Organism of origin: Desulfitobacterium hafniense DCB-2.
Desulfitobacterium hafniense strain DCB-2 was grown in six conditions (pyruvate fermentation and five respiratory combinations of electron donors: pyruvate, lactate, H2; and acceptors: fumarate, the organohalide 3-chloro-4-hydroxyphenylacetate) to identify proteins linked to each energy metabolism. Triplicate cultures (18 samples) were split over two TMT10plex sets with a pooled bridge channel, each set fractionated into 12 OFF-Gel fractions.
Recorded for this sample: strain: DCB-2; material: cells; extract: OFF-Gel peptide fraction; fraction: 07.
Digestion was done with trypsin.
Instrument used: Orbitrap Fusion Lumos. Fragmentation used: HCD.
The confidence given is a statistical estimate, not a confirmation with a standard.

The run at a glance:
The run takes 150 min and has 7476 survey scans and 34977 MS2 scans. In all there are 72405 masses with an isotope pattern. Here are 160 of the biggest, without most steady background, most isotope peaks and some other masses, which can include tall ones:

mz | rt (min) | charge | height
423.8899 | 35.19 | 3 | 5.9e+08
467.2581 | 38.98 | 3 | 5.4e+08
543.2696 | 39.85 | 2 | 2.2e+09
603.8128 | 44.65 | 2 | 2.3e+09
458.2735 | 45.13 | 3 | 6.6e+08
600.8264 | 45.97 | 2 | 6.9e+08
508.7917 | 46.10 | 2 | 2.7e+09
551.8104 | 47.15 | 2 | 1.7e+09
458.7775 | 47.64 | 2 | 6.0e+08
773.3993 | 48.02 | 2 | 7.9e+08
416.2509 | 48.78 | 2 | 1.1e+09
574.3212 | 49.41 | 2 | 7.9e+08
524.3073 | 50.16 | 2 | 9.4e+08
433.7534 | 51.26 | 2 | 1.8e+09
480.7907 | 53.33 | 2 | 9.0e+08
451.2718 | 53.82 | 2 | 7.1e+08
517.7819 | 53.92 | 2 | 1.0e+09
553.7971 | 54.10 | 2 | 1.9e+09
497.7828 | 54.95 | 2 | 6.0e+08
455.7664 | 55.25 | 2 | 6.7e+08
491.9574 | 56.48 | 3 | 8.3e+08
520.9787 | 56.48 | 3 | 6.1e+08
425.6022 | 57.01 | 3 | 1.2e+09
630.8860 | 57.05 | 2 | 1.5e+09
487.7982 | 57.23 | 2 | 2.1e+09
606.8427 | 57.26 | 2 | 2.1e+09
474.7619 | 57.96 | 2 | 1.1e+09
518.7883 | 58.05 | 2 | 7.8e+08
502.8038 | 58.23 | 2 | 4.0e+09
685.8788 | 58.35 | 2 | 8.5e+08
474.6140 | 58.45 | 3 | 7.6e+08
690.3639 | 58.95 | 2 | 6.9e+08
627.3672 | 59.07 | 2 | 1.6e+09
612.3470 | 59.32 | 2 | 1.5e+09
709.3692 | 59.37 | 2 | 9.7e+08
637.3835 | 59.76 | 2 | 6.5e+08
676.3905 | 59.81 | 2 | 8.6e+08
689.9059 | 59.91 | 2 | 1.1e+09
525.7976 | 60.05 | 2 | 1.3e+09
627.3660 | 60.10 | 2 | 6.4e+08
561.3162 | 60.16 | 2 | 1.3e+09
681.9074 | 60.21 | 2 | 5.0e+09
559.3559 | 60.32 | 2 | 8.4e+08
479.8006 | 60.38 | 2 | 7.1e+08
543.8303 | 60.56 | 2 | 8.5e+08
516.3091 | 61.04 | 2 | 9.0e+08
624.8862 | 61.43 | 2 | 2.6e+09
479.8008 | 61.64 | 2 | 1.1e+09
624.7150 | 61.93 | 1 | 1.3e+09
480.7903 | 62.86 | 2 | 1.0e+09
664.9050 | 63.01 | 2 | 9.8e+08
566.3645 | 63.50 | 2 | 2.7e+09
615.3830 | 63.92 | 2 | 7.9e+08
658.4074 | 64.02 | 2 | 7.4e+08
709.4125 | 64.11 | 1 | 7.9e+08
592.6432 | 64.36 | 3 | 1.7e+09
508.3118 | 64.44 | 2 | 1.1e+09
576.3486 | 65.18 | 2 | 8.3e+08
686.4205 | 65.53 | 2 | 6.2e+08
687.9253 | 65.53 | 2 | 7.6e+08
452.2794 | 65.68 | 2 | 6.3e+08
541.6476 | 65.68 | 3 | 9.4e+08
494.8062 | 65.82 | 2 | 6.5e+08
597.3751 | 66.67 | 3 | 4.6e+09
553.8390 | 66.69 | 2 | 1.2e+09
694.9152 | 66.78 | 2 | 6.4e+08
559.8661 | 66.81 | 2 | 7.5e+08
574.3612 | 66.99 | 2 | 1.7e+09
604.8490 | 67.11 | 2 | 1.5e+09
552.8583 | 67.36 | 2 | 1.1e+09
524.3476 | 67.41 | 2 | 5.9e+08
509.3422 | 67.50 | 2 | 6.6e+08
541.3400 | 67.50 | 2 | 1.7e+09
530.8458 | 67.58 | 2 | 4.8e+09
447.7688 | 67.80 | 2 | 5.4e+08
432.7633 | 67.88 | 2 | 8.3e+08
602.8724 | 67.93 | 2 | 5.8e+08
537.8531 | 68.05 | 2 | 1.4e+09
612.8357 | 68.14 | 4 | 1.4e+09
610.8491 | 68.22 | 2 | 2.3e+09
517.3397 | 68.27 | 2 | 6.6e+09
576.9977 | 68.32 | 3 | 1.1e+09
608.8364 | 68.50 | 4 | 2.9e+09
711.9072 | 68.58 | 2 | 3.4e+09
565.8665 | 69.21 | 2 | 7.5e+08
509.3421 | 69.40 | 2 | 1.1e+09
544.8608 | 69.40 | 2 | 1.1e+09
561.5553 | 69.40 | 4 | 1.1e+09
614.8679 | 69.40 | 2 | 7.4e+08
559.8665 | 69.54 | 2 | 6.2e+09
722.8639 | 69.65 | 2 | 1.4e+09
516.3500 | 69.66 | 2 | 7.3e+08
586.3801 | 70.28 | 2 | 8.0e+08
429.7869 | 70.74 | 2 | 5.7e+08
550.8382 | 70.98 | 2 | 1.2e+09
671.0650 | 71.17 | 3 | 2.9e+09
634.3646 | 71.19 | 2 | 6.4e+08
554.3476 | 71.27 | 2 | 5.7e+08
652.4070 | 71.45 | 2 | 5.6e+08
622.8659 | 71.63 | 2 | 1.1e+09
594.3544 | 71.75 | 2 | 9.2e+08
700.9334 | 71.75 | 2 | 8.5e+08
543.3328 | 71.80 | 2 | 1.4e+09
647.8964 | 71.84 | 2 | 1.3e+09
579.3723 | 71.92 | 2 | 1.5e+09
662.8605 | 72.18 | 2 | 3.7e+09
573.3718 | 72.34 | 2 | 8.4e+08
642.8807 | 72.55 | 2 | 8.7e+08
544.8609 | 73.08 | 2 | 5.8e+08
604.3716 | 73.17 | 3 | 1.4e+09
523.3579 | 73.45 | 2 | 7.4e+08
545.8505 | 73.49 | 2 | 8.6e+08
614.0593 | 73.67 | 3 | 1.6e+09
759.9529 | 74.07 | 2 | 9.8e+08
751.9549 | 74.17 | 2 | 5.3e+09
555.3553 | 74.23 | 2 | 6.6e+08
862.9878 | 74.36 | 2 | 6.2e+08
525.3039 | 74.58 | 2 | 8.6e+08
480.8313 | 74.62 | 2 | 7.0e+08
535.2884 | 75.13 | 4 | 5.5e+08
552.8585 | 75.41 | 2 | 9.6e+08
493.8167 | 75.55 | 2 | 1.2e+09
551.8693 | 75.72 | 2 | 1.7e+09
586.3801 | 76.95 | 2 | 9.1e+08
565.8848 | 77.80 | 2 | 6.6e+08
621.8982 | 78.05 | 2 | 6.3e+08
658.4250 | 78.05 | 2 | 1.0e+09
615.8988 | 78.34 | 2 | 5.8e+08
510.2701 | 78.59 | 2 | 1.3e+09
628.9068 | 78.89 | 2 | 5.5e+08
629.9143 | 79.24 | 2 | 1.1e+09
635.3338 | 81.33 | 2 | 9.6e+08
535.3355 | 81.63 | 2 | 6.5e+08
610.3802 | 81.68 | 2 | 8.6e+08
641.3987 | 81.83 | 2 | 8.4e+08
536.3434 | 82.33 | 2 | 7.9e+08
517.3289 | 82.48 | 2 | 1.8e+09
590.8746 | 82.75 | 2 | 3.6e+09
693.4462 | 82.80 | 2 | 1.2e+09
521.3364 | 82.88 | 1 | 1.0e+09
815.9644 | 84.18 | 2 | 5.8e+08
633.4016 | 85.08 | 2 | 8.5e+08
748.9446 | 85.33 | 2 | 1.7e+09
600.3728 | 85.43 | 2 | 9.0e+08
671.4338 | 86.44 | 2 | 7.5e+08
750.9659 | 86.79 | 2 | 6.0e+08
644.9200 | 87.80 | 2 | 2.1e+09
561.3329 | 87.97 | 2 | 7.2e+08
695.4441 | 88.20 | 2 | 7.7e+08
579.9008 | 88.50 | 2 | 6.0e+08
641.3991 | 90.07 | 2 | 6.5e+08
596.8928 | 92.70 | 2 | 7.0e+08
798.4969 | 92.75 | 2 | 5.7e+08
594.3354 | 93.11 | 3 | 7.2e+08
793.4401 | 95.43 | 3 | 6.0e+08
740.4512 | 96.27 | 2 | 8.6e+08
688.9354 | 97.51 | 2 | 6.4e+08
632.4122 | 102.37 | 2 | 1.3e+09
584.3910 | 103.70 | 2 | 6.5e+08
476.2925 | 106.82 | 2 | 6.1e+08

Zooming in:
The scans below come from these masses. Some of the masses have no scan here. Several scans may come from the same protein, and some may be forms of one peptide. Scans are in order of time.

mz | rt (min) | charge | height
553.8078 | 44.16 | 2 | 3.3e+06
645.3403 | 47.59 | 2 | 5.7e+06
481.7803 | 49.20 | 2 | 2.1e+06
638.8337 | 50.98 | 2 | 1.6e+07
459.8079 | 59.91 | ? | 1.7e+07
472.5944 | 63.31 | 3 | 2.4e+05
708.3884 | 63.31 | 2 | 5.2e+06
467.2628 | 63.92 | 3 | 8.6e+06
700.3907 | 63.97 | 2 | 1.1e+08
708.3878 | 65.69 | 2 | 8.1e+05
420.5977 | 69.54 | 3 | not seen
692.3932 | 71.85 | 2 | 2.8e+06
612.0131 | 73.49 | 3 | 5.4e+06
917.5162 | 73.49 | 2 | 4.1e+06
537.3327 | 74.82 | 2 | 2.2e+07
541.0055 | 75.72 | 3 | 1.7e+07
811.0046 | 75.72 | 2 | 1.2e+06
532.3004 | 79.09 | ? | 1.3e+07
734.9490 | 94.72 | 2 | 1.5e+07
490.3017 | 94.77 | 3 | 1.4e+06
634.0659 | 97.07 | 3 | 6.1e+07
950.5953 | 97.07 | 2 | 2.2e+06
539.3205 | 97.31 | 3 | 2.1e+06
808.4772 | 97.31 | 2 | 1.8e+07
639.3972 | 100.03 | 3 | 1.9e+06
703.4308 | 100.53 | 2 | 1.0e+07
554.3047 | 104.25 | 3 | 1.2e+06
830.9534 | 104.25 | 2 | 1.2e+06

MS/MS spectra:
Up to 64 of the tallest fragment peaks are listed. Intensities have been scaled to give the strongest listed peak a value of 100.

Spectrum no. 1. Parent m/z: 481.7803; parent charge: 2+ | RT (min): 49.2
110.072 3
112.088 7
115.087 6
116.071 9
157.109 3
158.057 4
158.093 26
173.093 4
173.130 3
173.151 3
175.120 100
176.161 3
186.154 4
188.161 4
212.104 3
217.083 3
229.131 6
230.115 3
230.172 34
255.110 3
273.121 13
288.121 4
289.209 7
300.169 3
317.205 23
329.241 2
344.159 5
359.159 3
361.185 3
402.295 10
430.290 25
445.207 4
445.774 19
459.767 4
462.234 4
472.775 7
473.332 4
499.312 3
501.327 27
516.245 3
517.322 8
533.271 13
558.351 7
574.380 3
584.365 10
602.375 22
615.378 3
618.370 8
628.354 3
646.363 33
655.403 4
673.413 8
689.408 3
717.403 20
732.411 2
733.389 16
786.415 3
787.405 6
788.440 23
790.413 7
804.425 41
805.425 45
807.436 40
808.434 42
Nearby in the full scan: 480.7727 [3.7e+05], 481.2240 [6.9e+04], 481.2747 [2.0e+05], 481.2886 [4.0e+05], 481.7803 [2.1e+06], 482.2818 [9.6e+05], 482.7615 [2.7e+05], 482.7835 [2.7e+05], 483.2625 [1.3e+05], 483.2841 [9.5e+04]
Peaks accounted for: 175.12 [y1] | 533.27 [y5] | 317.21 [b1] | 430.29 [b2] | 517.32 [b3] | 646.36 [b4] | 717.40 [b5] | 788.44 [b6] | 157.11 [y1-H2O] | 158.09 [y1-NH3] | 229.13 [y2-NH3] | 300.17 [y3-NH3] | 516.25 [y5-NH3] | 499.31 [b3-H2O] | 628.35 [b4-H2O] | 289.21 [a1] | 402.30 [a2] | 618.37 [a4] | 689.41 [a5] | 472.78 [p-H2O++] | 217.08 [internal SE] | 288.12 [internal SEA] | 359.16 [internal SEAA] | 112.09 [immonium R-NH3] | 230.17 [cleaved tag]
Candidate: [TMT6plex]-SISEAAR
Assignment confidence: very high, 99%
Alternative assignments: none
From: Transcriptional regulator, LysR family (Dhaf_0810, B8FWY7)

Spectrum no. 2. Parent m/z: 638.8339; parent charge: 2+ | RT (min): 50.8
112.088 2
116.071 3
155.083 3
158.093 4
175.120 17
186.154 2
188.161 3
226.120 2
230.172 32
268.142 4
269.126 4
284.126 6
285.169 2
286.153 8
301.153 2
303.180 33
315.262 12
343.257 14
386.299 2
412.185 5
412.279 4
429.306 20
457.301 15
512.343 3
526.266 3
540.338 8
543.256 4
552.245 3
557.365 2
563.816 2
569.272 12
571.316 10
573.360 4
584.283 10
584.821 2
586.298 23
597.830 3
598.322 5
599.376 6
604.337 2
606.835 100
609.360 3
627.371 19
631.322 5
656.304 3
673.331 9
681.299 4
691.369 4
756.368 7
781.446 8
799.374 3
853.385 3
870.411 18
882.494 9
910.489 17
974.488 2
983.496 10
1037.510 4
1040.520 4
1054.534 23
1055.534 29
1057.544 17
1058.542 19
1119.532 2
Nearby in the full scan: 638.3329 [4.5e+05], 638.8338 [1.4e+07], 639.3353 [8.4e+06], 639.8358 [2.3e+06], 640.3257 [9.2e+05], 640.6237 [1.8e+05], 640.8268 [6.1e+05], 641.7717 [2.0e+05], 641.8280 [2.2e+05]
Peaks accounted for: 175.12 [y1] | 303.18 [y2] | 586.30 [y5] | 673.33 [y6] | 343.26 [b1] | 457.30 [b2] | 604.34 [b3] | 691.37 [b4] | 974.49 [b7] | 158.09 [y1-NH3] | 285.17 [y2-H2O] | 286.15 [y2-NH3] | 569.27 [y5-NH3] | 656.30 [y6-NH3] | 756.37 [y7-CH4SO] | 870.41 [y8-CH4SO] | 540.34 [b3-CH4SO] | 627.37 [b4-CH4SO] | 781.45 [b6-CH4SO] | 910.49 [b7-CH4SO] | 315.26 [a1] | 429.31 [a2] | 606.84 [p-CH4SO++] | 284.13 [internal PGE] | 412.19 [internal PGEQ] | 112.09 [immonium R-NH3] | 230.17 [cleaved tag]
Candidate: [TMT6plex]-LNM[Oxidation]SPGEQR
Assignment confidence: very high, 99%
Alternative assignments: none
From: NAD-dependent epimerase/dehydratase (Dhaf_4183, B8FTU9)

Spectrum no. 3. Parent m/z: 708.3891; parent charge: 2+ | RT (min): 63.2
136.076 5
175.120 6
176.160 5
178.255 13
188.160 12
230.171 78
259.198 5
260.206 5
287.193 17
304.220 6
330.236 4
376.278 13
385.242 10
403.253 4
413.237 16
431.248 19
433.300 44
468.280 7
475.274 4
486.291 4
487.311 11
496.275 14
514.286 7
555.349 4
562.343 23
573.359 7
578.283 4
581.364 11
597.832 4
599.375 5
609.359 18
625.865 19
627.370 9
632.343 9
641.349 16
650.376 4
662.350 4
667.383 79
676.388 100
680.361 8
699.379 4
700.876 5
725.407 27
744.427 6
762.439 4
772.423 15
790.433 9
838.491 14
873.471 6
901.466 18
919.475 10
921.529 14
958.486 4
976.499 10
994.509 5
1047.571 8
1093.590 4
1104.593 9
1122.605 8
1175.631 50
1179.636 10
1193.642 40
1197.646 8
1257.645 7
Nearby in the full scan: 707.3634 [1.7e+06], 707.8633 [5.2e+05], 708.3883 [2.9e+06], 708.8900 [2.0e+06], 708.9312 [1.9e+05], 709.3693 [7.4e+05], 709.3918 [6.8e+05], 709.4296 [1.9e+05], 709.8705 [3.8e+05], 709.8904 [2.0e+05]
Peaks accounted for: 376.28 [y1] | 433.30 [y2] | 562.34 [y3] | 725.41 [y4] | 838.49 [y5] | 287.19 [b1] | 578.28 [b3] | 259.20 [a1] | 699.38 [p-H2O++] | 136.08 [immonium Y] | 230.17 [cleaved tag]
Candidate: [TMT6plex]-GQM[Dioxidation]LYEGK[TMT6plex]
Assignment confidence: high, 90%
Alternative assignments: none
From: Phosphoribosylaminoimidazole-succinocarboxamide synthase (purC, B8FP01)

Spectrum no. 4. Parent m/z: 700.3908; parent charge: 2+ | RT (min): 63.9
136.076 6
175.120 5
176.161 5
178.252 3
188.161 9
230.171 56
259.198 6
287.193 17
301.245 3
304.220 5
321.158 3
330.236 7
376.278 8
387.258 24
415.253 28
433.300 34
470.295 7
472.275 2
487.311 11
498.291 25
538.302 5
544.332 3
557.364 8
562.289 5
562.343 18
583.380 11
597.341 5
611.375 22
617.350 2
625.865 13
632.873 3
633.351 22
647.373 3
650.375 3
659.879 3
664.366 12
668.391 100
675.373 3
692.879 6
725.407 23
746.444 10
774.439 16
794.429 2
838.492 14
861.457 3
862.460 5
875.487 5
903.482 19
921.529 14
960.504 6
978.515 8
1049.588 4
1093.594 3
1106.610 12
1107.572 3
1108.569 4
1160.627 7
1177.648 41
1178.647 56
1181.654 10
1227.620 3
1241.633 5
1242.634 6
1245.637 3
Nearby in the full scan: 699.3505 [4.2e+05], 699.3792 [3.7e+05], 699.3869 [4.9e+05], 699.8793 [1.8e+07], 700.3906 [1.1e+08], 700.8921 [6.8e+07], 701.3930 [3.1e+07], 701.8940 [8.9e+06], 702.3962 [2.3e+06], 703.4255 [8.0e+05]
Against scan 3, this peptide measures about 16.00 Da lighter. Recurring here: scan 3's b1, y1, y2, y3, y4 and y5. Shifted by that mass: that scan's b3 to 562.29.
Peaks accounted for: 376.28 [y1] | 433.30 [y2] | 562.34 [y3] | 725.41 [y4] | 838.49 [y5] | 287.19 [b1] | 415.25 [b2] | 562.29 [b3] | 675.37 [b4] | 544.33 [y3-H2O] | 921.53 [y6-CH4SO] | 1049.59 [y7-CH4SO] | 498.29 [b3-CH4SO] | 611.38 [b4-CH4SO] | 774.44 [b5-CH4SO] | 903.48 [b6-CH4SO] | 960.50 [b7-CH4SO] | 259.20 [a1] | 387.26 [a2] | 668.39 [p-CH4SO++] | 136.08 [immonium Y] | 230.17 [cleaved tag]
Candidate: [TMT6plex]-GQM[Oxidation]LYEGK[TMT6plex]
Assignment confidence: very high, 99%
Alternative assignments: none
From: Phosphoribosylaminoimidazole-succinocarboxamide synthase (purC, B8FP01)

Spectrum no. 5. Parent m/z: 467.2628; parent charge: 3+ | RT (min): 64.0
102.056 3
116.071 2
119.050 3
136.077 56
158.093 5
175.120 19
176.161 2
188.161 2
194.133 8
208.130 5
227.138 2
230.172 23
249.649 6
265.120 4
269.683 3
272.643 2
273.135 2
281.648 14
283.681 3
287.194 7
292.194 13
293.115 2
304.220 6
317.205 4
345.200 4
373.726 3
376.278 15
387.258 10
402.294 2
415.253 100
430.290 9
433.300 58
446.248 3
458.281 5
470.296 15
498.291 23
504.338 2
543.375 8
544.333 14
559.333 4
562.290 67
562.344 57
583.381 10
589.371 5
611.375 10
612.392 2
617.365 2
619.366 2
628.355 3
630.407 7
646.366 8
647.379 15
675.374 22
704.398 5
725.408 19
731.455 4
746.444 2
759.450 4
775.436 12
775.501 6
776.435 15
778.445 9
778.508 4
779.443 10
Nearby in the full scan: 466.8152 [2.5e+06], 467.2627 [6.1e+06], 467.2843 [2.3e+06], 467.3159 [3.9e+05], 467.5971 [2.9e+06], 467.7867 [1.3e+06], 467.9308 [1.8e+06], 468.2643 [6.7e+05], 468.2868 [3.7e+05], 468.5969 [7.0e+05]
Same neutral mass as scan 4, in a different charge state and at about the same time. The peaks in common include scan 4's b1, b2, b3, b4, y1, y2, y3 and y4.
Peaks accounted for: 376.28 [y1] | 433.30 [y2] | 562.34 [y3] | 725.41 [y4] | 287.19 [b1] | 415.25 [b2] | 562.29 [b3] | 675.37 [b4] | 544.33 [y3-H2O] | 498.29 [b3-CH4SO] | 611.38 [b4-CH4SO] | 387.26 [a2] | 647.38 [a4] | 265.12 [internal YE-CO] | 293.12 [internal YE] | 102.06 [immonium E] | 136.08 [immonium Y] | 230.17 [cleaved tag]
Candidate: [TMT6plex]-GQM[Oxidation]LYEGK[TMT6plex]
Assignment confidence: very high, 99%
Alternative assignments: none
From: Phosphoribosylaminoimidazole-succinocarboxamide synthase (purC, B8FP01)

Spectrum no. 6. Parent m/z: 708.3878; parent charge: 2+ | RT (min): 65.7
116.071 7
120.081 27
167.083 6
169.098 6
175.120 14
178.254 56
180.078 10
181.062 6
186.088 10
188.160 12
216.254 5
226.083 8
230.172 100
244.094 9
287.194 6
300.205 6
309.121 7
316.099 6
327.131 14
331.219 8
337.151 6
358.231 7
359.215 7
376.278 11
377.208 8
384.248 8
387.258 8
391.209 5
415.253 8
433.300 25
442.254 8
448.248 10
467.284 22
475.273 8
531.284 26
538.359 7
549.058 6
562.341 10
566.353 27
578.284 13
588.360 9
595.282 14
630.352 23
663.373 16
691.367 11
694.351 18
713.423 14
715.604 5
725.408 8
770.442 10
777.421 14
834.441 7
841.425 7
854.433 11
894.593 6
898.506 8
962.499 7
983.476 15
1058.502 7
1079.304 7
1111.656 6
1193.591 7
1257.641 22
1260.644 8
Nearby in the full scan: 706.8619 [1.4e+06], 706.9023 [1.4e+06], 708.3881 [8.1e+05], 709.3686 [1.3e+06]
The same precursor as scan 3, but 2 min later. The peaks in common include scan 3's b1, b3, y1, y2, y3 and y4.
Peaks accounted for: 376.28 [y1] | 433.30 [y2] | 562.34 [y3] | 725.41 [y4] | 287.19 [b1] | 415.25 [b2] | 578.28 [b3] | 691.37 [b4] | 854.43 [b5] | 983.48 [b6] | 387.26 [a2] | 663.37 [a4] | 230.17 [cleaved tag]
Candidate: [TMT6plex]-GQM[Dioxidation]LYEGK[TMT6plex]
Assignment confidence: high, 90%
Alternative assignments: none
From: Phosphoribosylaminoimidazole-succinocarboxamide synthase (purC, B8FP01)

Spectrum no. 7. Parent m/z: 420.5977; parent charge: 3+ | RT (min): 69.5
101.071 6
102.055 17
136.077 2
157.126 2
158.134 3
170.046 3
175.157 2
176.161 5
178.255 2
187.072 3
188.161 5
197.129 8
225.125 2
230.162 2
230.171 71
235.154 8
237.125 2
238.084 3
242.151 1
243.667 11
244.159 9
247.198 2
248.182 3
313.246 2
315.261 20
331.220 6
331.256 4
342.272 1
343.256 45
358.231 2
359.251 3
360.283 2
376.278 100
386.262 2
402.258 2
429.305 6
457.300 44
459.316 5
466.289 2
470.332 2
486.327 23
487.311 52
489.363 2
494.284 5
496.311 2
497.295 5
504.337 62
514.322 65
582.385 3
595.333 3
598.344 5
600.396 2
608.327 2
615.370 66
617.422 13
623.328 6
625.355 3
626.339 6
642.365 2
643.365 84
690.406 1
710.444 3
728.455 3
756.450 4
Peaks accounted for: 376.28 [y1] | 504.34 [y2] | 617.42 [y3] | 343.26 [b1] | 457.30 [b2] | 514.32 [b3] | 643.37 [b4] | 756.45 [b5] | 359.25 [y1-NH3] | 487.31 [y2-NH3] | 244.16 [y2-NH3++] | 600.40 [y3-NH3] | 728.46 [y4-H2O] | 496.31 [b3-H2O] | 497.30 [b3-NH3] | 625.36 [b4-H2O] | 626.34 [b4-NH3] | 315.26 [a1] | 429.31 [a2] | 486.33 [a3] | 615.37 [a4] | 187.07 [internal GE] | 242.15 [internal LQ] | 101.07 [immonium Q] | 102.06 [immonium E] | 230.17 [cleaved tag]
Candidate: [TMT6plex]-INGELQK[TMT6plex]
Assignment confidence: very high, 99%
Alternative assignments: none
From: Phosphoribosylaminoimidazole-succinocarboxamide synthase (purC, B8FP01)

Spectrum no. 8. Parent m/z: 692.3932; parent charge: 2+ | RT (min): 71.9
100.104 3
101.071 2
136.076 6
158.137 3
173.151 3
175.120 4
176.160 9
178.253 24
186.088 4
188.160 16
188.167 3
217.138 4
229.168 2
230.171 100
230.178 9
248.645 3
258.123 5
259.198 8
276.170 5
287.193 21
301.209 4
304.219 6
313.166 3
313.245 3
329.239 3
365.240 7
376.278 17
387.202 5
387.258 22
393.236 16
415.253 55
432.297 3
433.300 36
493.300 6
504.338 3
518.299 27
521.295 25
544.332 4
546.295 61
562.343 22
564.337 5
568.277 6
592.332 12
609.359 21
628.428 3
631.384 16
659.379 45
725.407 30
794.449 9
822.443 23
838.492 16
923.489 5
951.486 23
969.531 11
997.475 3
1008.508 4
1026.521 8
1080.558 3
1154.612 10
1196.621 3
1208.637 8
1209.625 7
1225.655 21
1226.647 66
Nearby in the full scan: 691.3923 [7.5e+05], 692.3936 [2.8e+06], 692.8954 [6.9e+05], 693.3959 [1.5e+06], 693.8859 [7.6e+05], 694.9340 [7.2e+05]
Compared with scan 5, the neutral mass is about 15.99 Da lighter. The peaks in common include scan 5's b1, b2, y1, y2, y3 and y4. Moved by the same mass: scan 5's b3 to 546.30, b4 to 659.38.
Peaks accounted for: 376.28 [y1] | 433.30 [y2] | 562.34 [y3] | 725.41 [y4] | 838.49 [y5] | 969.53 [y6] | 287.19 [b1] | 415.25 [b2] | 546.30 [b3] | 659.38 [b4] | 822.44 [b5] | 951.49 [b6] | 1008.51 [b7] | 544.33 [y3-H2O] | 1080.56 [y7-NH3] | 259.20 [a1] | 387.26 [a2] | 518.30 [a3] | 631.38 [a4] | 794.45 [a5] | 923.49 [a6] | 101.07 [immonium Q] | 136.08 [immonium Y] | 230.17 [cleaved tag]
Candidate: [TMT6plex]-GQMLYEGK[TMT6plex]
Assignment confidence: very high, 99%
Alternative assignments: none
From: Phosphoribosylaminoimidazole-succinocarboxamide synthase (purC, B8FP01)

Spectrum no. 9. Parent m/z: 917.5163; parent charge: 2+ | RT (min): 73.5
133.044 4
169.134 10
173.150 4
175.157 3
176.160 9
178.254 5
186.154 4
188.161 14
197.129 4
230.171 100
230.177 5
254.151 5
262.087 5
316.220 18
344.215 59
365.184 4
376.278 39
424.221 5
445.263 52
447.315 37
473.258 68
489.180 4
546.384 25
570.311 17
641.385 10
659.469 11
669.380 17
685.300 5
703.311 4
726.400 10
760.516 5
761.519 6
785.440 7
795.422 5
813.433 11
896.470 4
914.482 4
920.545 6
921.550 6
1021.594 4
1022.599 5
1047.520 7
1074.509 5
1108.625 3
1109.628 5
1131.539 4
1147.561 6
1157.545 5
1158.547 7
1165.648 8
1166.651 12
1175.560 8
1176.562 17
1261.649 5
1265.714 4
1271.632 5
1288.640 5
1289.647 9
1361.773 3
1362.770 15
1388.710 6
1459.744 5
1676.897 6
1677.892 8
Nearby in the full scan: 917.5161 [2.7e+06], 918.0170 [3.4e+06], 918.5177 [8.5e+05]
Peaks accounted for: 376.28 [y1] | 447.32 [y2] | 546.38 [y3] | 659.47 [y4] | 760.52 [y5] | 920.55 [y6] | 1021.59 [y7] | 1108.63 [y8] | 1165.65 [y9] | 1361.77 [y11] | 344.22 [b1] | 473.26 [b2] | 570.31 [b3] | 669.38 [b4] | 726.40 [b5] | 813.43 [b6] | 914.48 [b7] | 1074.51 [b8] | 1175.56 [b9] | 1288.64 [b10] | 795.42 [b6-H2O] | 896.47 [b7-H2O] | 1157.55 [b9-H2O] | 316.22 [a1] | 445.26 [a2] | 641.39 [a4] | 785.44 [a6] | 1147.56 [a9] | 169.13 [internal PV-CO] | 197.13 [internal PV] | 254.15 [internal PVG] | 262.09 [internal TC[Carbamidomethyl]] | 133.04 [immonium C(cam)] | 230.17 [cleaved tag] | 921.55 [y6 13C] | 1022.60 [y7 13C] | 1158.55 [b9-H2O 13C] | 1166.65 [y9 13C]
Candidate: [TMT6plex]-NEPVGSTC[Carbamidomethyl]TIVAK[TMT6plex]
Assignment confidence: very high, 99%
Alternative assignments: none
From: inorganic diphosphatase (Dhaf_1515, B8FP42)

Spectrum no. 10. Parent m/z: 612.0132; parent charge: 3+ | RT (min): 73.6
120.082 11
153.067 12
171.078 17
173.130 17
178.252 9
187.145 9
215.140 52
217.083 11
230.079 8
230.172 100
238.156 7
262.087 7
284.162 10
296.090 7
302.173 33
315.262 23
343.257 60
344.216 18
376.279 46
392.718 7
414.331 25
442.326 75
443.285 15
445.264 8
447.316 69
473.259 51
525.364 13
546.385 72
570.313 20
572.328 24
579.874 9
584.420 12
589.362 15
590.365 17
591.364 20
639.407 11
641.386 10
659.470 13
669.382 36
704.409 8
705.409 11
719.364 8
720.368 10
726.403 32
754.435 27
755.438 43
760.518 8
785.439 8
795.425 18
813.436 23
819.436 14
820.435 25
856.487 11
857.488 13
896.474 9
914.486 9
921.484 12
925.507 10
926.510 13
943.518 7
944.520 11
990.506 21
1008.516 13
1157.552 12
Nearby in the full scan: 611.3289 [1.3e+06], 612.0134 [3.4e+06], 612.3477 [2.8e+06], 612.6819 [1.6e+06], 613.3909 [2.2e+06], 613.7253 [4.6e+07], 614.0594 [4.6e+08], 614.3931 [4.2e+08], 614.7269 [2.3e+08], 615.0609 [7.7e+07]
The same neutral mass as scan 9, at another charge and at about the same time. Recurring here: that scan's b5, b6, b7, y1, y2, y3, y4 and y5.
Peaks accounted for: 376.28 [y1] | 447.32 [y2] | 546.39 [y3] | 659.47 [y4] | 760.52 [y5] | 344.22 [b1] | 473.26 [b2] | 570.31 [b3] | 669.38 [b4] | 726.40 [b5] | 813.44 [b6] | 914.49 [b7] | 795.43 [b6-H2O] | 896.47 [b7-H2O] | 1157.55 [b9-H2O] | 445.26 [a2] | 641.39 [a4] | 785.44 [a6] | 230.17 [cleaved tag]
Candidate: [TMT6plex]-NEPVGSTC[Carbamidomethyl]TIVAK[TMT6plex]
Assignment confidence: very high, 99%
Alternative assignments: none
From: inorganic diphosphatase (Dhaf_1515, B8FP42)

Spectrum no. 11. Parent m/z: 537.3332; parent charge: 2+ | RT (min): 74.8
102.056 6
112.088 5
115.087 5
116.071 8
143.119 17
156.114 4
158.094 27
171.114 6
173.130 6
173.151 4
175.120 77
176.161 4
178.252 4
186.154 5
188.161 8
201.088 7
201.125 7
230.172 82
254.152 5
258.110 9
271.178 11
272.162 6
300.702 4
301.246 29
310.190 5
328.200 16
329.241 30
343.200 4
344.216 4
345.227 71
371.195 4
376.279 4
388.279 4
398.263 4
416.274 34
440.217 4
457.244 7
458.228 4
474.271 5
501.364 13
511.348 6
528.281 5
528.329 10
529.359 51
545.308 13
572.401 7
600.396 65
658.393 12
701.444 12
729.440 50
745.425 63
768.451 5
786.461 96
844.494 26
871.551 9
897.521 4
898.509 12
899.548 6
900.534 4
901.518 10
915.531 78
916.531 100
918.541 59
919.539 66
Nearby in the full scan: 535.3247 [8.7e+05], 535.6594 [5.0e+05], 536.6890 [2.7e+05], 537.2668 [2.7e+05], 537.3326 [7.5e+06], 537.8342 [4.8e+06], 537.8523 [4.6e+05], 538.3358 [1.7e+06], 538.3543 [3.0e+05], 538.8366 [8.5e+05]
Peaks accounted for: 175.12 [y1] | 345.23 [y3] | 474.27 [y4] | 545.31 [y5] | 658.39 [y6] | 745.43 [y7] | 329.24 [b1] | 416.27 [b2] | 529.36 [b3] | 600.40 [b4] | 729.44 [b5] | 786.46 [b6] | 899.55 [b7] | 158.09 [y1-NH3] | 271.18 [y2-NH3] | 328.20 [y3-NH3] | 457.24 [y4-NH3] | 528.28 [y5-NH3] | 398.26 [b2-H2O] | 511.35 [b3-H2O] | 768.45 [b6-H2O] | 301.25 [a1] | 388.28 [a2] | 501.36 [a3] | 572.40 [a4] | 701.44 [a5] | 871.55 [a7] | 528.33 [p-H2O++] | 143.12 [internal GI-CO] | 171.11 [internal GI] | 173.13 [internal SL-CO] | 201.09 [internal AE] | 201.13 [internal SL] | 254.15 [internal SLA-H2O] | 258.11 [internal AEG] | 272.16 [internal SLA] | 371.20 [internal LAEG] | 102.06 [immonium E] | 112.09 [immonium R-NH3] | 230.17 [cleaved tag]
Candidate: [TMT6plex]-VSLAEGIR
Assignment confidence: very high, 99%
Alternative assignments: none
From: NAD-dependent epimerase/dehydratase (Dhaf_4183, B8FTU9)

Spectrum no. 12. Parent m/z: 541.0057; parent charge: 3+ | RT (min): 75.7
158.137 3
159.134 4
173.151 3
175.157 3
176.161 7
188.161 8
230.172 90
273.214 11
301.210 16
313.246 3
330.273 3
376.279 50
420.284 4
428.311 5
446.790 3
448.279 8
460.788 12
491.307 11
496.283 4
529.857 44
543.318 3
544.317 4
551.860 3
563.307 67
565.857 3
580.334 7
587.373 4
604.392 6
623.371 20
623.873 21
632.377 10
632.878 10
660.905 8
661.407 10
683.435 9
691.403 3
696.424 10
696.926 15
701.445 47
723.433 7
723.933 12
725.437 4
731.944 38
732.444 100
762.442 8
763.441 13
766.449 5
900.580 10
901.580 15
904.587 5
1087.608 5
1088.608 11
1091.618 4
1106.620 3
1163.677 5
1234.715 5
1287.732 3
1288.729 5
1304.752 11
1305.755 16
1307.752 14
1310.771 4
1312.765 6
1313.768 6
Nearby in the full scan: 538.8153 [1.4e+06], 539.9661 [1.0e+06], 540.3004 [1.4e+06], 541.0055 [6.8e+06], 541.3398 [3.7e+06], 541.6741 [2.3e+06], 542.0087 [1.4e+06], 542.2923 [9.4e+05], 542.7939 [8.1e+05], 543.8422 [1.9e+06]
Peaks accounted for: 376.28 [y1] | 491.31 [y2] | 604.39 [y3] | 701.45 [y4] | 529.86 [y5++] | 587.37 [y6++] | 660.91 [y7++] | 301.21 [b1] | 448.28 [b2] | 563.31 [b3] | 460.79 [b4++] | 565.86 [b6++] | 623.37 [b7++] | 683.44 [y4-H2O] | 273.21 [a1] | 420.28 [a2] | 230.17 [cleaved tag] | 623.87 [b7++ 13C] | 661.41 [y7++ 13C]
Candidate: [TMT6plex]-AFDK[TMT6plex]PLDK[TMT6plex]
Assignment confidence: very high, 99%
Alternative assignments: none
From: inorganic diphosphatase (Dhaf_1515, B8FP42)

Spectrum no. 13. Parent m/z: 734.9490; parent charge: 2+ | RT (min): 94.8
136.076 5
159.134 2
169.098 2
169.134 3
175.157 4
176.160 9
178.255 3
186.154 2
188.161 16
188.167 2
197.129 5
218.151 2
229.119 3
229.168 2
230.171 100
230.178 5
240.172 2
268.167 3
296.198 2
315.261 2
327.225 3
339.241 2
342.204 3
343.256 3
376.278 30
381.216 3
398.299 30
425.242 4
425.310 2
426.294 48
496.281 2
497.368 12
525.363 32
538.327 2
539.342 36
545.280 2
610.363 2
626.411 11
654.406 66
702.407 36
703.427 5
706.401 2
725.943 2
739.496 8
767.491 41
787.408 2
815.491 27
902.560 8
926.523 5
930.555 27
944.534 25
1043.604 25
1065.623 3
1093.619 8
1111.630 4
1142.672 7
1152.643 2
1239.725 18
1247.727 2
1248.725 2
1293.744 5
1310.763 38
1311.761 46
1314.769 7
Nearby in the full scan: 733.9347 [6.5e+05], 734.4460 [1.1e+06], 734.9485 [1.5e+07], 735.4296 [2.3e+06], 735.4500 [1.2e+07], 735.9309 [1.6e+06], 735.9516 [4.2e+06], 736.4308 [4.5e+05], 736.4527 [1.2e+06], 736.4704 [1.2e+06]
Peaks accounted for: 376.28 [y1] | 539.34 [y2] | 702.41 [y3] | 815.49 [y4] | 944.53 [y5] | 1043.60 [y6] | 1142.67 [y7] | 327.23 [b1] | 426.29 [b2] | 525.36 [b3] | 654.41 [b4] | 767.49 [b5] | 930.56 [b6] | 1093.62 [b7] | 926.52 [y5-H2O] | 398.30 [a2] | 497.37 [a3] | 626.41 [a4] | 739.50 [a5] | 902.56 [a6] | 1065.62 [a7] | 725.94 [p-H2O++] | 229.12 [internal VE] | 342.20 [internal VEL] | 136.08 [immonium Y] | 230.17 [cleaved tag]
Candidate: [TMT6plex]-PVVELYYK[TMT6plex]
Assignment confidence: very high, 99%
Alternative assignments: none
From: Phosphoribosylaminoimidazole-succinocarboxamide synthase (purC, B8FP01)

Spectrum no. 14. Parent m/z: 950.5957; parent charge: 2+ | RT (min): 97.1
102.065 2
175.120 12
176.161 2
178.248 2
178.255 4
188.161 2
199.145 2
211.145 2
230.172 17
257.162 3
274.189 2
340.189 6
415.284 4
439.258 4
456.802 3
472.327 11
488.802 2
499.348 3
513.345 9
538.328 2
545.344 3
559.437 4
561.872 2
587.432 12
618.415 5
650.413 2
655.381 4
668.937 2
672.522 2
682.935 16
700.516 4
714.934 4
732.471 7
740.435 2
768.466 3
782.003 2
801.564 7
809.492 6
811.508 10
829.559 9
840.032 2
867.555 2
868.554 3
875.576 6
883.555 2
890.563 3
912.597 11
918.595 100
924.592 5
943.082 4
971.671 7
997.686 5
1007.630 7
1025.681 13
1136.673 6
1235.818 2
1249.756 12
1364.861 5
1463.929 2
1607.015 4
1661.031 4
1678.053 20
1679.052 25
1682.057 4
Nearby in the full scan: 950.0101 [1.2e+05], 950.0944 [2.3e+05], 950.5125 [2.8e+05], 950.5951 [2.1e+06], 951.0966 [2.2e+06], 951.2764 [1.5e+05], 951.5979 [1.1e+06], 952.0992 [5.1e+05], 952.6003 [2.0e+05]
Peaks accounted for: 175.12 [y1] | 274.19 [y2] | 472.33 [y4] | 811.51 [y7] | 924.59 [y8] | 587.43 [b1] | 700.52 [b2] | 829.56 [b3] | 650.41 [b7++] | 714.93 [b8++] | 257.16 [y2-NH3] | 1007.63 [y9-CH4SO] | 1136.67 [y10-CH4SO] | 1249.76 [y11-CH4SO] | 912.60 [b4-CH4SO] | 1025.68 [b5-CH4SO] | 1235.82 [b7-CH4SO] | 1364.86 [b8-CH4SO] | 1463.93 [b9-CH4SO] | 559.44 [a1] | 672.52 [a2] | 801.56 [a3] | 918.60 [p-CH4SO++] | 230.17 [cleaved tag]
Candidate: [TMT6plex]-K[TMT6plex]LEM[Oxidation]IPLEVVVR
Assignment confidence: very high, 99%
Alternative assignments: none
From: Phosphoribosylaminoimidazole-succinocarboxamide synthase (purC, B8FP01)

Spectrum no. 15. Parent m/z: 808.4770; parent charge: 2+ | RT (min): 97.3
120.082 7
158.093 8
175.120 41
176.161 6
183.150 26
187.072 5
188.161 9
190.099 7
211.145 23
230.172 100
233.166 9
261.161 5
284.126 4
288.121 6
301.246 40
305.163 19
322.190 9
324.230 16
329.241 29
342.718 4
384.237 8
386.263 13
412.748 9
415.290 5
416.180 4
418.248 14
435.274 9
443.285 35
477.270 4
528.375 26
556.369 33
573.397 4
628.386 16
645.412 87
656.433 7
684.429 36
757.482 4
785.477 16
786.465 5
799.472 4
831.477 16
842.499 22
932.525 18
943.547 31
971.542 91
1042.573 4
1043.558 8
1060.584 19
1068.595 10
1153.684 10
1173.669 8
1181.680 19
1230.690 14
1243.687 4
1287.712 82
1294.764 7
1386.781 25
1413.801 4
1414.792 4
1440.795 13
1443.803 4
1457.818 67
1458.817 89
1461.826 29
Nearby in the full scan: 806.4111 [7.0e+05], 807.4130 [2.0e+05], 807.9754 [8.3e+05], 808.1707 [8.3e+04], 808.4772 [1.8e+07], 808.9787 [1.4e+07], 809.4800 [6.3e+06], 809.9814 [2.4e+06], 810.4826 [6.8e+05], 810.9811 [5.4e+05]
Peaks accounted for: 175.12 [y1] | 322.19 [y2] | 435.27 [y3] | 645.41 [y5] | 831.48 [y7] | 932.53 [y8] | 1060.58 [y9] | 1173.67 [y10] | 1230.69 [y11] | 1287.71 [y12] | 329.24 [b1] | 386.26 [b2] | 443.29 [b3] | 556.37 [b4] | 684.43 [b5] | 785.48 [b6] | 842.50 [b7] | 971.54 [b8] | 1068.60 [b9] | 1181.68 [b10] | 1294.76 [b11] | 158.09 [y1-NH3] | 305.16 [y2-NH3] | 418.25 [y3-NH3] | 628.39 [y5-NH3] | 1042.57 [y9-H2O] | 1043.56 [y9-NH3] | 301.25 [a1] | 415.29 [a3] | 528.38 [a4] | 656.43 [a5] | 757.48 [a6] | 943.55 [a8] | 1153.68 [a10] | 799.47 [p-H2O++] | 183.15 [internal PI-CO] | 187.07 [internal GE] | 211.15 [internal PI] | 233.17 [internal LF-CO] | 261.16 [internal LF] | 284.13 [internal GEP] | 288.12 [internal TGE] | 324.23 [internal PIL] | 416.18 [internal QTGE] | 120.08 [immonium F] | 230.17 [cleaved tag]
Candidate: [TMT6plex]-VGGIQTGEPILFR
Assignment confidence: very high, 99%
Alternative assignments: none
From: inorganic diphosphatase (Dhaf_1515, B8FP42)

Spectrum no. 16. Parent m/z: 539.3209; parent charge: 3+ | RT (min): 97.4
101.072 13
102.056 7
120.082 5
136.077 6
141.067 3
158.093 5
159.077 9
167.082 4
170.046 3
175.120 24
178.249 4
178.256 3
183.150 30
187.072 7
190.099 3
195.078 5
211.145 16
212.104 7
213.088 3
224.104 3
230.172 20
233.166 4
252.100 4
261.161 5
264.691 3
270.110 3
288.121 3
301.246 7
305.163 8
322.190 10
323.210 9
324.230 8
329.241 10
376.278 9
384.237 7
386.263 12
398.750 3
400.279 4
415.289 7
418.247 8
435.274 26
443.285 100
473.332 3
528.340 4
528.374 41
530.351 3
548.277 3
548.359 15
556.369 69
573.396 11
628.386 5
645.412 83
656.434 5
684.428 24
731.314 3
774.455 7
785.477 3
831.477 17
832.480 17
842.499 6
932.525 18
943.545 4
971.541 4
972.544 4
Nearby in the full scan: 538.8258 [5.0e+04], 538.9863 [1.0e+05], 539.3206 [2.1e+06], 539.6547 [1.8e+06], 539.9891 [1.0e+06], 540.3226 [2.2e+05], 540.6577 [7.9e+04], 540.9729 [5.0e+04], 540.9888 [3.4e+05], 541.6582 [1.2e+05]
The same neutral mass as scan 15, at another charge and at about the same time. Recurring here: scan 15's b7, b8, y1, y2, y3, y5, y7 and y8.
Peaks accounted for: 175.12 [y1] | 322.19 [y2] | 435.27 [y3] | 548.36 [y4] | 645.41 [y5] | 323.21 [y5++] | 774.46 [y6] | 831.48 [y7] | 932.53 [y8] | 329.24 [b1] | 386.26 [b2] | 443.29 [b3] | 556.37 [b4] | 684.43 [b5] | 785.48 [b6] | 842.50 [b7] | 971.54 [b8] | 158.09 [y1-NH3] | 305.16 [y2-NH3] | 418.25 [y3-NH3] | 530.35 [y4-H2O] | 628.39 [y5-NH3] | 301.25 [a1] | 415.29 [a3] | 528.37 [a4] | 656.43 [a5] | 943.55 [a8] | 141.07 [internal TG-H2O] | 159.08 [internal TG] | 183.15 [internal PI-CO] | 187.07 [internal GE] | 211.15 [internal PI] | 233.17 [internal LF-CO] | 261.16 [internal LF] | 270.11 [internal TGE-H2O] | 288.12 [internal TGE] | 324.23 [internal PIL] | 101.07 [immonium Q] | 102.06 [immonium E] | 120.08 [immonium F] | 230.17 [cleaved tag] | 832.48 [y7 13C] | 972.54 [b8 13C]
Candidate: [TMT6plex]-VGGIQTGEPILFR
Assignment confidence: very high, 99%
Alternative assignments: none
From: inorganic diphosphatase (Dhaf_1515, B8FP42)

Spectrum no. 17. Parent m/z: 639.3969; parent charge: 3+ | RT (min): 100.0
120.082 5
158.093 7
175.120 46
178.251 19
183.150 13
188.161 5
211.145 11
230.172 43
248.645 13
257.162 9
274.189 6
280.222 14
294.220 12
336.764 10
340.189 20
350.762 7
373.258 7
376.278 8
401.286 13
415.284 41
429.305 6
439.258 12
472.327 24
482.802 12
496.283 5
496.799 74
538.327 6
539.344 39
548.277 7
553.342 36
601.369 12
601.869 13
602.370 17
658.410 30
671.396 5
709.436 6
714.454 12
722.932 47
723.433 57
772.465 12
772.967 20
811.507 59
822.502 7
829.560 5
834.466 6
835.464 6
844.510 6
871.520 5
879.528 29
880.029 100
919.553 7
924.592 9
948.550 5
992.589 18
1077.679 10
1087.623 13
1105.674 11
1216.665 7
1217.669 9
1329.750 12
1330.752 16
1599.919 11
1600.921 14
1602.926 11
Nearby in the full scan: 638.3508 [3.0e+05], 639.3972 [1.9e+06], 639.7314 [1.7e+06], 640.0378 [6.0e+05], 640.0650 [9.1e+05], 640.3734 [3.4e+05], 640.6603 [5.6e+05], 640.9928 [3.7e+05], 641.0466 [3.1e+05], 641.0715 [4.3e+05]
Compared with scan 14, this peptide measures about 15.99 Da heavier. The peaks in common include that scan's b3, y1, y2, y4, y7 and y8. Shifted by that mass, divided by the ion's charge: scan 14's b7++ to 658.41, b8++ to 722.93.
Peaks accounted for: 175.12 [y1] | 274.19 [y2] | 373.26 [y3] | 472.33 [y4] | 601.37 [y5] | 714.45 [y6] | 811.51 [y7] | 924.59 [y8] | 1087.62 [y9] | 1216.67 [y10] | 1329.75 [y11] | 294.22 [b1++] | 350.76 [b2++] | 829.56 [b3] | 415.28 [b3++] | 992.59 [b4] | 496.80 [b4++] | 1105.67 [b5] | 553.34 [b5++] | 601.87 [b6++] | 658.41 [b7++] | 722.93 [b8++] | 772.47 [b9++] | 158.09 [y1-NH3] | 257.16 [y2-NH3] | 1077.68 [a5] | 183.15 [internal IP-CO] | 211.15 [internal IP] | 340.19 [internal PLE] | 439.26 [internal PLEV] | 538.33 [internal PLEVV] | 230.17 [cleaved tag] | 602.37 [b6++ 13C] | 723.43 [b8++ 13C] | 772.97 [b9++ 13C] | 1217.67 [y10 13C] | 1330.75 [y11 13C]
Candidate: [TMT6plex]-K[TMT6plex]LEM[Dioxidation]IPLEVVVR
Assignment confidence: high, 90%
Alternative assignments: none
From: Phosphoribosylaminoimidazole-succinocarboxamide synthase (purC, B8FP01)

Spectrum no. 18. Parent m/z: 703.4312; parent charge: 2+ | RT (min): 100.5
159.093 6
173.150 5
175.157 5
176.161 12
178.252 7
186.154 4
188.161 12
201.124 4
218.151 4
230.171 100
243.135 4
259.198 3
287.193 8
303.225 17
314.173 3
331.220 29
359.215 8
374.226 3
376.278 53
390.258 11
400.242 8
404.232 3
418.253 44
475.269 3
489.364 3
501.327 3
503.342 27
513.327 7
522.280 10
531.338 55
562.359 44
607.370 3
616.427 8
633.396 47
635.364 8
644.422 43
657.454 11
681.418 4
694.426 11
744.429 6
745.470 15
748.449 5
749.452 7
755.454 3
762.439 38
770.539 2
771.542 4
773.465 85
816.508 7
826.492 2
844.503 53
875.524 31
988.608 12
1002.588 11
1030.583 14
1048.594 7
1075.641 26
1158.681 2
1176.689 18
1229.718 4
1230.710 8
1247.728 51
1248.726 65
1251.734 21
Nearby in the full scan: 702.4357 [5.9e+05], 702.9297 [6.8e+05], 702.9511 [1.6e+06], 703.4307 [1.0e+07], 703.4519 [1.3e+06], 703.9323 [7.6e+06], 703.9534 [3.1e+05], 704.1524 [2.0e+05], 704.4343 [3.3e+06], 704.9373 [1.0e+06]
Peaks accounted for: 376.28 [y1] | 562.36 [y2] | 633.40 [y3] | 762.44 [y4] | 875.52 [y5] | 988.61 [y6] | 1075.64 [y7] | 331.22 [b1] | 418.25 [b2] | 531.34 [b3] | 644.42 [b4] | 773.47 [b5] | 844.50 [b6] | 1030.58 [b7] | 744.43 [y4-H2O] | 400.24 [b2-H2O] | 513.33 [b3-H2O] | 755.45 [b5-H2O] | 826.49 [b6-H2O] | 303.23 [a1] | 390.26 [a2] | 503.34 [a3] | 616.43 [a4] | 745.47 [a5] | 816.51 [a6] | 1002.59 [a7] | 694.43 [p-H2O++] | 201.12 [internal SL] | 243.14 [internal LE] | 314.17 [internal LEA] | 159.09 [immonium W] | 230.17 [cleaved tag]
Candidate: [TMT6plex]-TSLLEAWK[TMT6plex]
Assignment confidence: very high, 99%
Alternative assignments: none
From: inorganic diphosphatase (Dhaf_1515, B8FP42)

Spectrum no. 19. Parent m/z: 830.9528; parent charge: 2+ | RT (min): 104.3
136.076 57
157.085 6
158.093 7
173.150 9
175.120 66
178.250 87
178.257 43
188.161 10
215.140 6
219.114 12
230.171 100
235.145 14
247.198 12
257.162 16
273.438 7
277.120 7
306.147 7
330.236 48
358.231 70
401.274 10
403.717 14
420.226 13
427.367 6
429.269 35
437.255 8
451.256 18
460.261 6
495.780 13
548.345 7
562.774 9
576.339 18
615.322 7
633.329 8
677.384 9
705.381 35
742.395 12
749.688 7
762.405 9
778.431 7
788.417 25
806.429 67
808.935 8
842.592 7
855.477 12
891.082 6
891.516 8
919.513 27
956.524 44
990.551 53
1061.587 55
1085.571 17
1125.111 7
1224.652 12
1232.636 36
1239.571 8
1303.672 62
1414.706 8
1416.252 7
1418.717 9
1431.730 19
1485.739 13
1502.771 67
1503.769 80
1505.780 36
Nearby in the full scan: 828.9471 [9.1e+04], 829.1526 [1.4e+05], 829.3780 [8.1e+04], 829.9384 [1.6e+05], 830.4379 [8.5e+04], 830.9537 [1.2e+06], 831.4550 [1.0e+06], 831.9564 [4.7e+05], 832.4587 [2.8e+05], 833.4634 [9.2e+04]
Peaks accounted for: 175.12 [y1] | 437.26 [y3] | 742.40 [y6] | 855.48 [y7] | 956.52 [y8] | 1085.57 [y9] | 1232.64 [y10] | 1303.67 [y11] | 358.23 [b1] | 429.27 [b2] | 576.34 [b3] | 705.38 [b4] | 806.43 [b5] | 919.51 [b6] | 990.55 [b7] | 1061.59 [b8] | 1224.65 [b9] | 158.09 [y1-NH3] | 257.16 [y2-NH3] | 420.23 [y3-NH3] | 788.42 [b5-H2O] | 330.24 [a1] | 401.27 [a2] | 548.35 [a3] | 677.38 [a4] | 778.43 [a5] | 891.52 [a6] | 215.14 [internal TL] | 219.11 [internal AF] | 277.12 [internal FE] | 306.15 [internal AAY] | 136.08 [immonium Y] | 230.17 [cleaved tag]
Candidate: [TMT6plex]-QAFETLAAYYVR
Assignment confidence: very high, 99%
Alternative assignments: none
From: NAD-dependent epimerase/dehydratase (Dhaf_4183, B8FTU9)

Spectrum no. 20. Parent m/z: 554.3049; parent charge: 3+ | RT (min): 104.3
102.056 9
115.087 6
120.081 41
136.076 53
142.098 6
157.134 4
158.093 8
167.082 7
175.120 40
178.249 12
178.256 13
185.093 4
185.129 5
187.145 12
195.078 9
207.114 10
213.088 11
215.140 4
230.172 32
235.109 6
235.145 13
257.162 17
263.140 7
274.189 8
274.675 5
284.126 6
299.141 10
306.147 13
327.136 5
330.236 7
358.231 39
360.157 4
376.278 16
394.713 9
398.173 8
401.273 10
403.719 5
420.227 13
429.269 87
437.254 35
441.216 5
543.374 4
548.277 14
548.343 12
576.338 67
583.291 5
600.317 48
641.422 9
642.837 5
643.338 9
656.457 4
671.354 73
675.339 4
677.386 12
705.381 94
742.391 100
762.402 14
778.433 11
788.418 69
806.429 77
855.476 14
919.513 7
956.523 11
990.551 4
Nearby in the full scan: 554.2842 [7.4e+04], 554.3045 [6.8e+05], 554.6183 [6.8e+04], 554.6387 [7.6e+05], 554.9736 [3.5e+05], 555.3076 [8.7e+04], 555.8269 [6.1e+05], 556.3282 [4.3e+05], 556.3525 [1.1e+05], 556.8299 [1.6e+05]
Same neutral mass as scan 19, in a different charge state and at about the same time. Shared peaks include scan 19's b5, b6, b7, y1, y3, y6, y7 and y8.
Peaks accounted for: 175.12 [y1] | 274.19 [y2] | 437.25 [y3] | 600.32 [y4] | 671.35 [y5] | 742.39 [y6] | 855.48 [y7] | 956.52 [y8] | 358.23 [b1] | 429.27 [b2] | 576.34 [b3] | 705.38 [b4] | 806.43 [b5] | 919.51 [b6] | 990.55 [b7] | 158.09 [y1-NH3] | 257.16 [y2-NH3] | 420.23 [y3-NH3] | 583.29 [y4-NH3] | 643.34 [y11-H2O++] | 788.42 [b5-H2O] | 330.24 [a1] | 401.27 [a2] | 548.34 [a3] | 677.39 [a4] | 778.43 [a5] | 157.13 [internal LA-CO] | 185.13 [internal LA] | 187.15 [internal TL-CO] | 207.11 [internal AY-CO] | 215.14 [internal TL] | 235.11 [internal AY] | 235.15 [internal YV-CO] | 263.14 [internal YV] | 299.14 [internal YY-CO] | 306.15 [internal AAY] | 327.14 [internal YY] | 398.17 [internal AYY] | 102.06 [immonium E] | 120.08 [immonium F] | 136.08 [immonium Y] | 230.17 [cleaved tag]
Candidate: [TMT6plex]-QAFETLAAYYVR
Assignment confidence: very high, 99%
Alternative assignments: none
From: NAD-dependent epimerase/dehydratase (Dhaf_4183, B8FTU9)

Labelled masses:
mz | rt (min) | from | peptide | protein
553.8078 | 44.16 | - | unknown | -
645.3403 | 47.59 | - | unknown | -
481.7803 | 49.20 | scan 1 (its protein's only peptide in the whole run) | [TMT6plex]-SISEAAR | Transcriptional regulator, LysR family (B8FWY7) (rests on one peptide)
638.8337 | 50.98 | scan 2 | [TMT6plex]-LNM[Oxidation]SPGEQR | NAD-dependent epimerase/dehydratase (B8FTU9)
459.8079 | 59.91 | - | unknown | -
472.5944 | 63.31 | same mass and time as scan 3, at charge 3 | [TMT6plex]-GQM[Dioxidation]LYEGK[TMT6plex] | purC
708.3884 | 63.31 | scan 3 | [TMT6plex]-GQM[Dioxidation]LYEGK[TMT6plex] | purC
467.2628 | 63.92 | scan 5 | [TMT6plex]-GQM[Oxidation]LYEGK[TMT6plex] | purC
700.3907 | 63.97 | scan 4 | [TMT6plex]-GQM[Oxidation]LYEGK[TMT6plex] | purC
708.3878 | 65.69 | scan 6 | [TMT6plex]-GQM[Dioxidation]LYEGK[TMT6plex] | purC
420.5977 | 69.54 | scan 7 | [TMT6plex]-INGELQK[TMT6plex] | purC
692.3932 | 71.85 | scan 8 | [TMT6plex]-GQMLYEGK[TMT6plex] | purC
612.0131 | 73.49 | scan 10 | [TMT6plex]-NEPVGSTC[Carbamidomethyl]TIVAK[TMT6plex] | inorganic diphosphatase (B8FP42)
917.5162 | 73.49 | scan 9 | [TMT6plex]-NEPVGSTC[Carbamidomethyl]TIVAK[TMT6plex] | inorganic diphosphatase (B8FP42)
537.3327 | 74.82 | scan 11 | [TMT6plex]-VSLAEGIR | NAD-dependent epimerase/dehydratase (B8FTU9)
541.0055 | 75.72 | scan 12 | [TMT6plex]-AFDK[TMT6plex]PLDK[TMT6plex] | inorganic diphosphatase (B8FP42)
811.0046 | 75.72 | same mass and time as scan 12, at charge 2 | [TMT6plex]-AFDK[TMT6plex]PLDK[TMT6plex] | inorganic diphosphatase (B8FP42)
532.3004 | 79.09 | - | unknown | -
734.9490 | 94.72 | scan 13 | [TMT6plex]-PVVELYYK[TMT6plex] | purC
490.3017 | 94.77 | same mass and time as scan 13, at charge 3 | [TMT6plex]-PVVELYYK[TMT6plex] | purC
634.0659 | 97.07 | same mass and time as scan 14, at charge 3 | [TMT6plex]-K[TMT6plex]LEM[Oxidation]IPLEVVVR | purC
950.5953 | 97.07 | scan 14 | [TMT6plex]-K[TMT6plex]LEM[Oxidation]IPLEVVVR | purC
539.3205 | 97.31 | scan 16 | [TMT6plex]-VGGIQTGEPILFR | inorganic diphosphatase (B8FP42)
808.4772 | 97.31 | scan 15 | [TMT6plex]-VGGIQTGEPILFR | inorganic diphosphatase (B8FP42)
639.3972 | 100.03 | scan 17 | [TMT6plex]-K[TMT6plex]LEM[Dioxidation]IPLEVVVR | purC
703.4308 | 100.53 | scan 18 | [TMT6plex]-TSLLEAWK[TMT6plex] | inorganic diphosphatase (B8FP42)
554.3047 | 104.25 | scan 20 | [TMT6plex]-QAFETLAAYYVR | NAD-dependent epimerase/dehydratase (B8FTU9)
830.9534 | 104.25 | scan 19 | [TMT6plex]-QAFETLAAYYVR | NAD-dependent epimerase/dehydratase (B8FTU9)

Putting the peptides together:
- Scans 2, 11, 19 and 20: 3 peptides of NAD-dependent epimerase/dehydratase (Dhaf_4183, B8FTU9). These scans cover residues 140-151, 189-197 and 283-290 of its 295 residues.
- Scans 3, 4, 5, 6, 7, 8, 13, 14 and 17: 4 peptides of Phosphoribosylaminoimidazole-succinocarboxamide synthase (purC, B8FP01). These scans cover residues 4-11, 83-94, 116-123 and 158-164 of its 238 residues.
- Scans 9, 10, 12, 15, 16 and 18: 4 peptides of inorganic diphosphatase (Dhaf_1515, B8FP42). These scans cover residues 85-92, 335-360 and 512-519 of its 544 residues.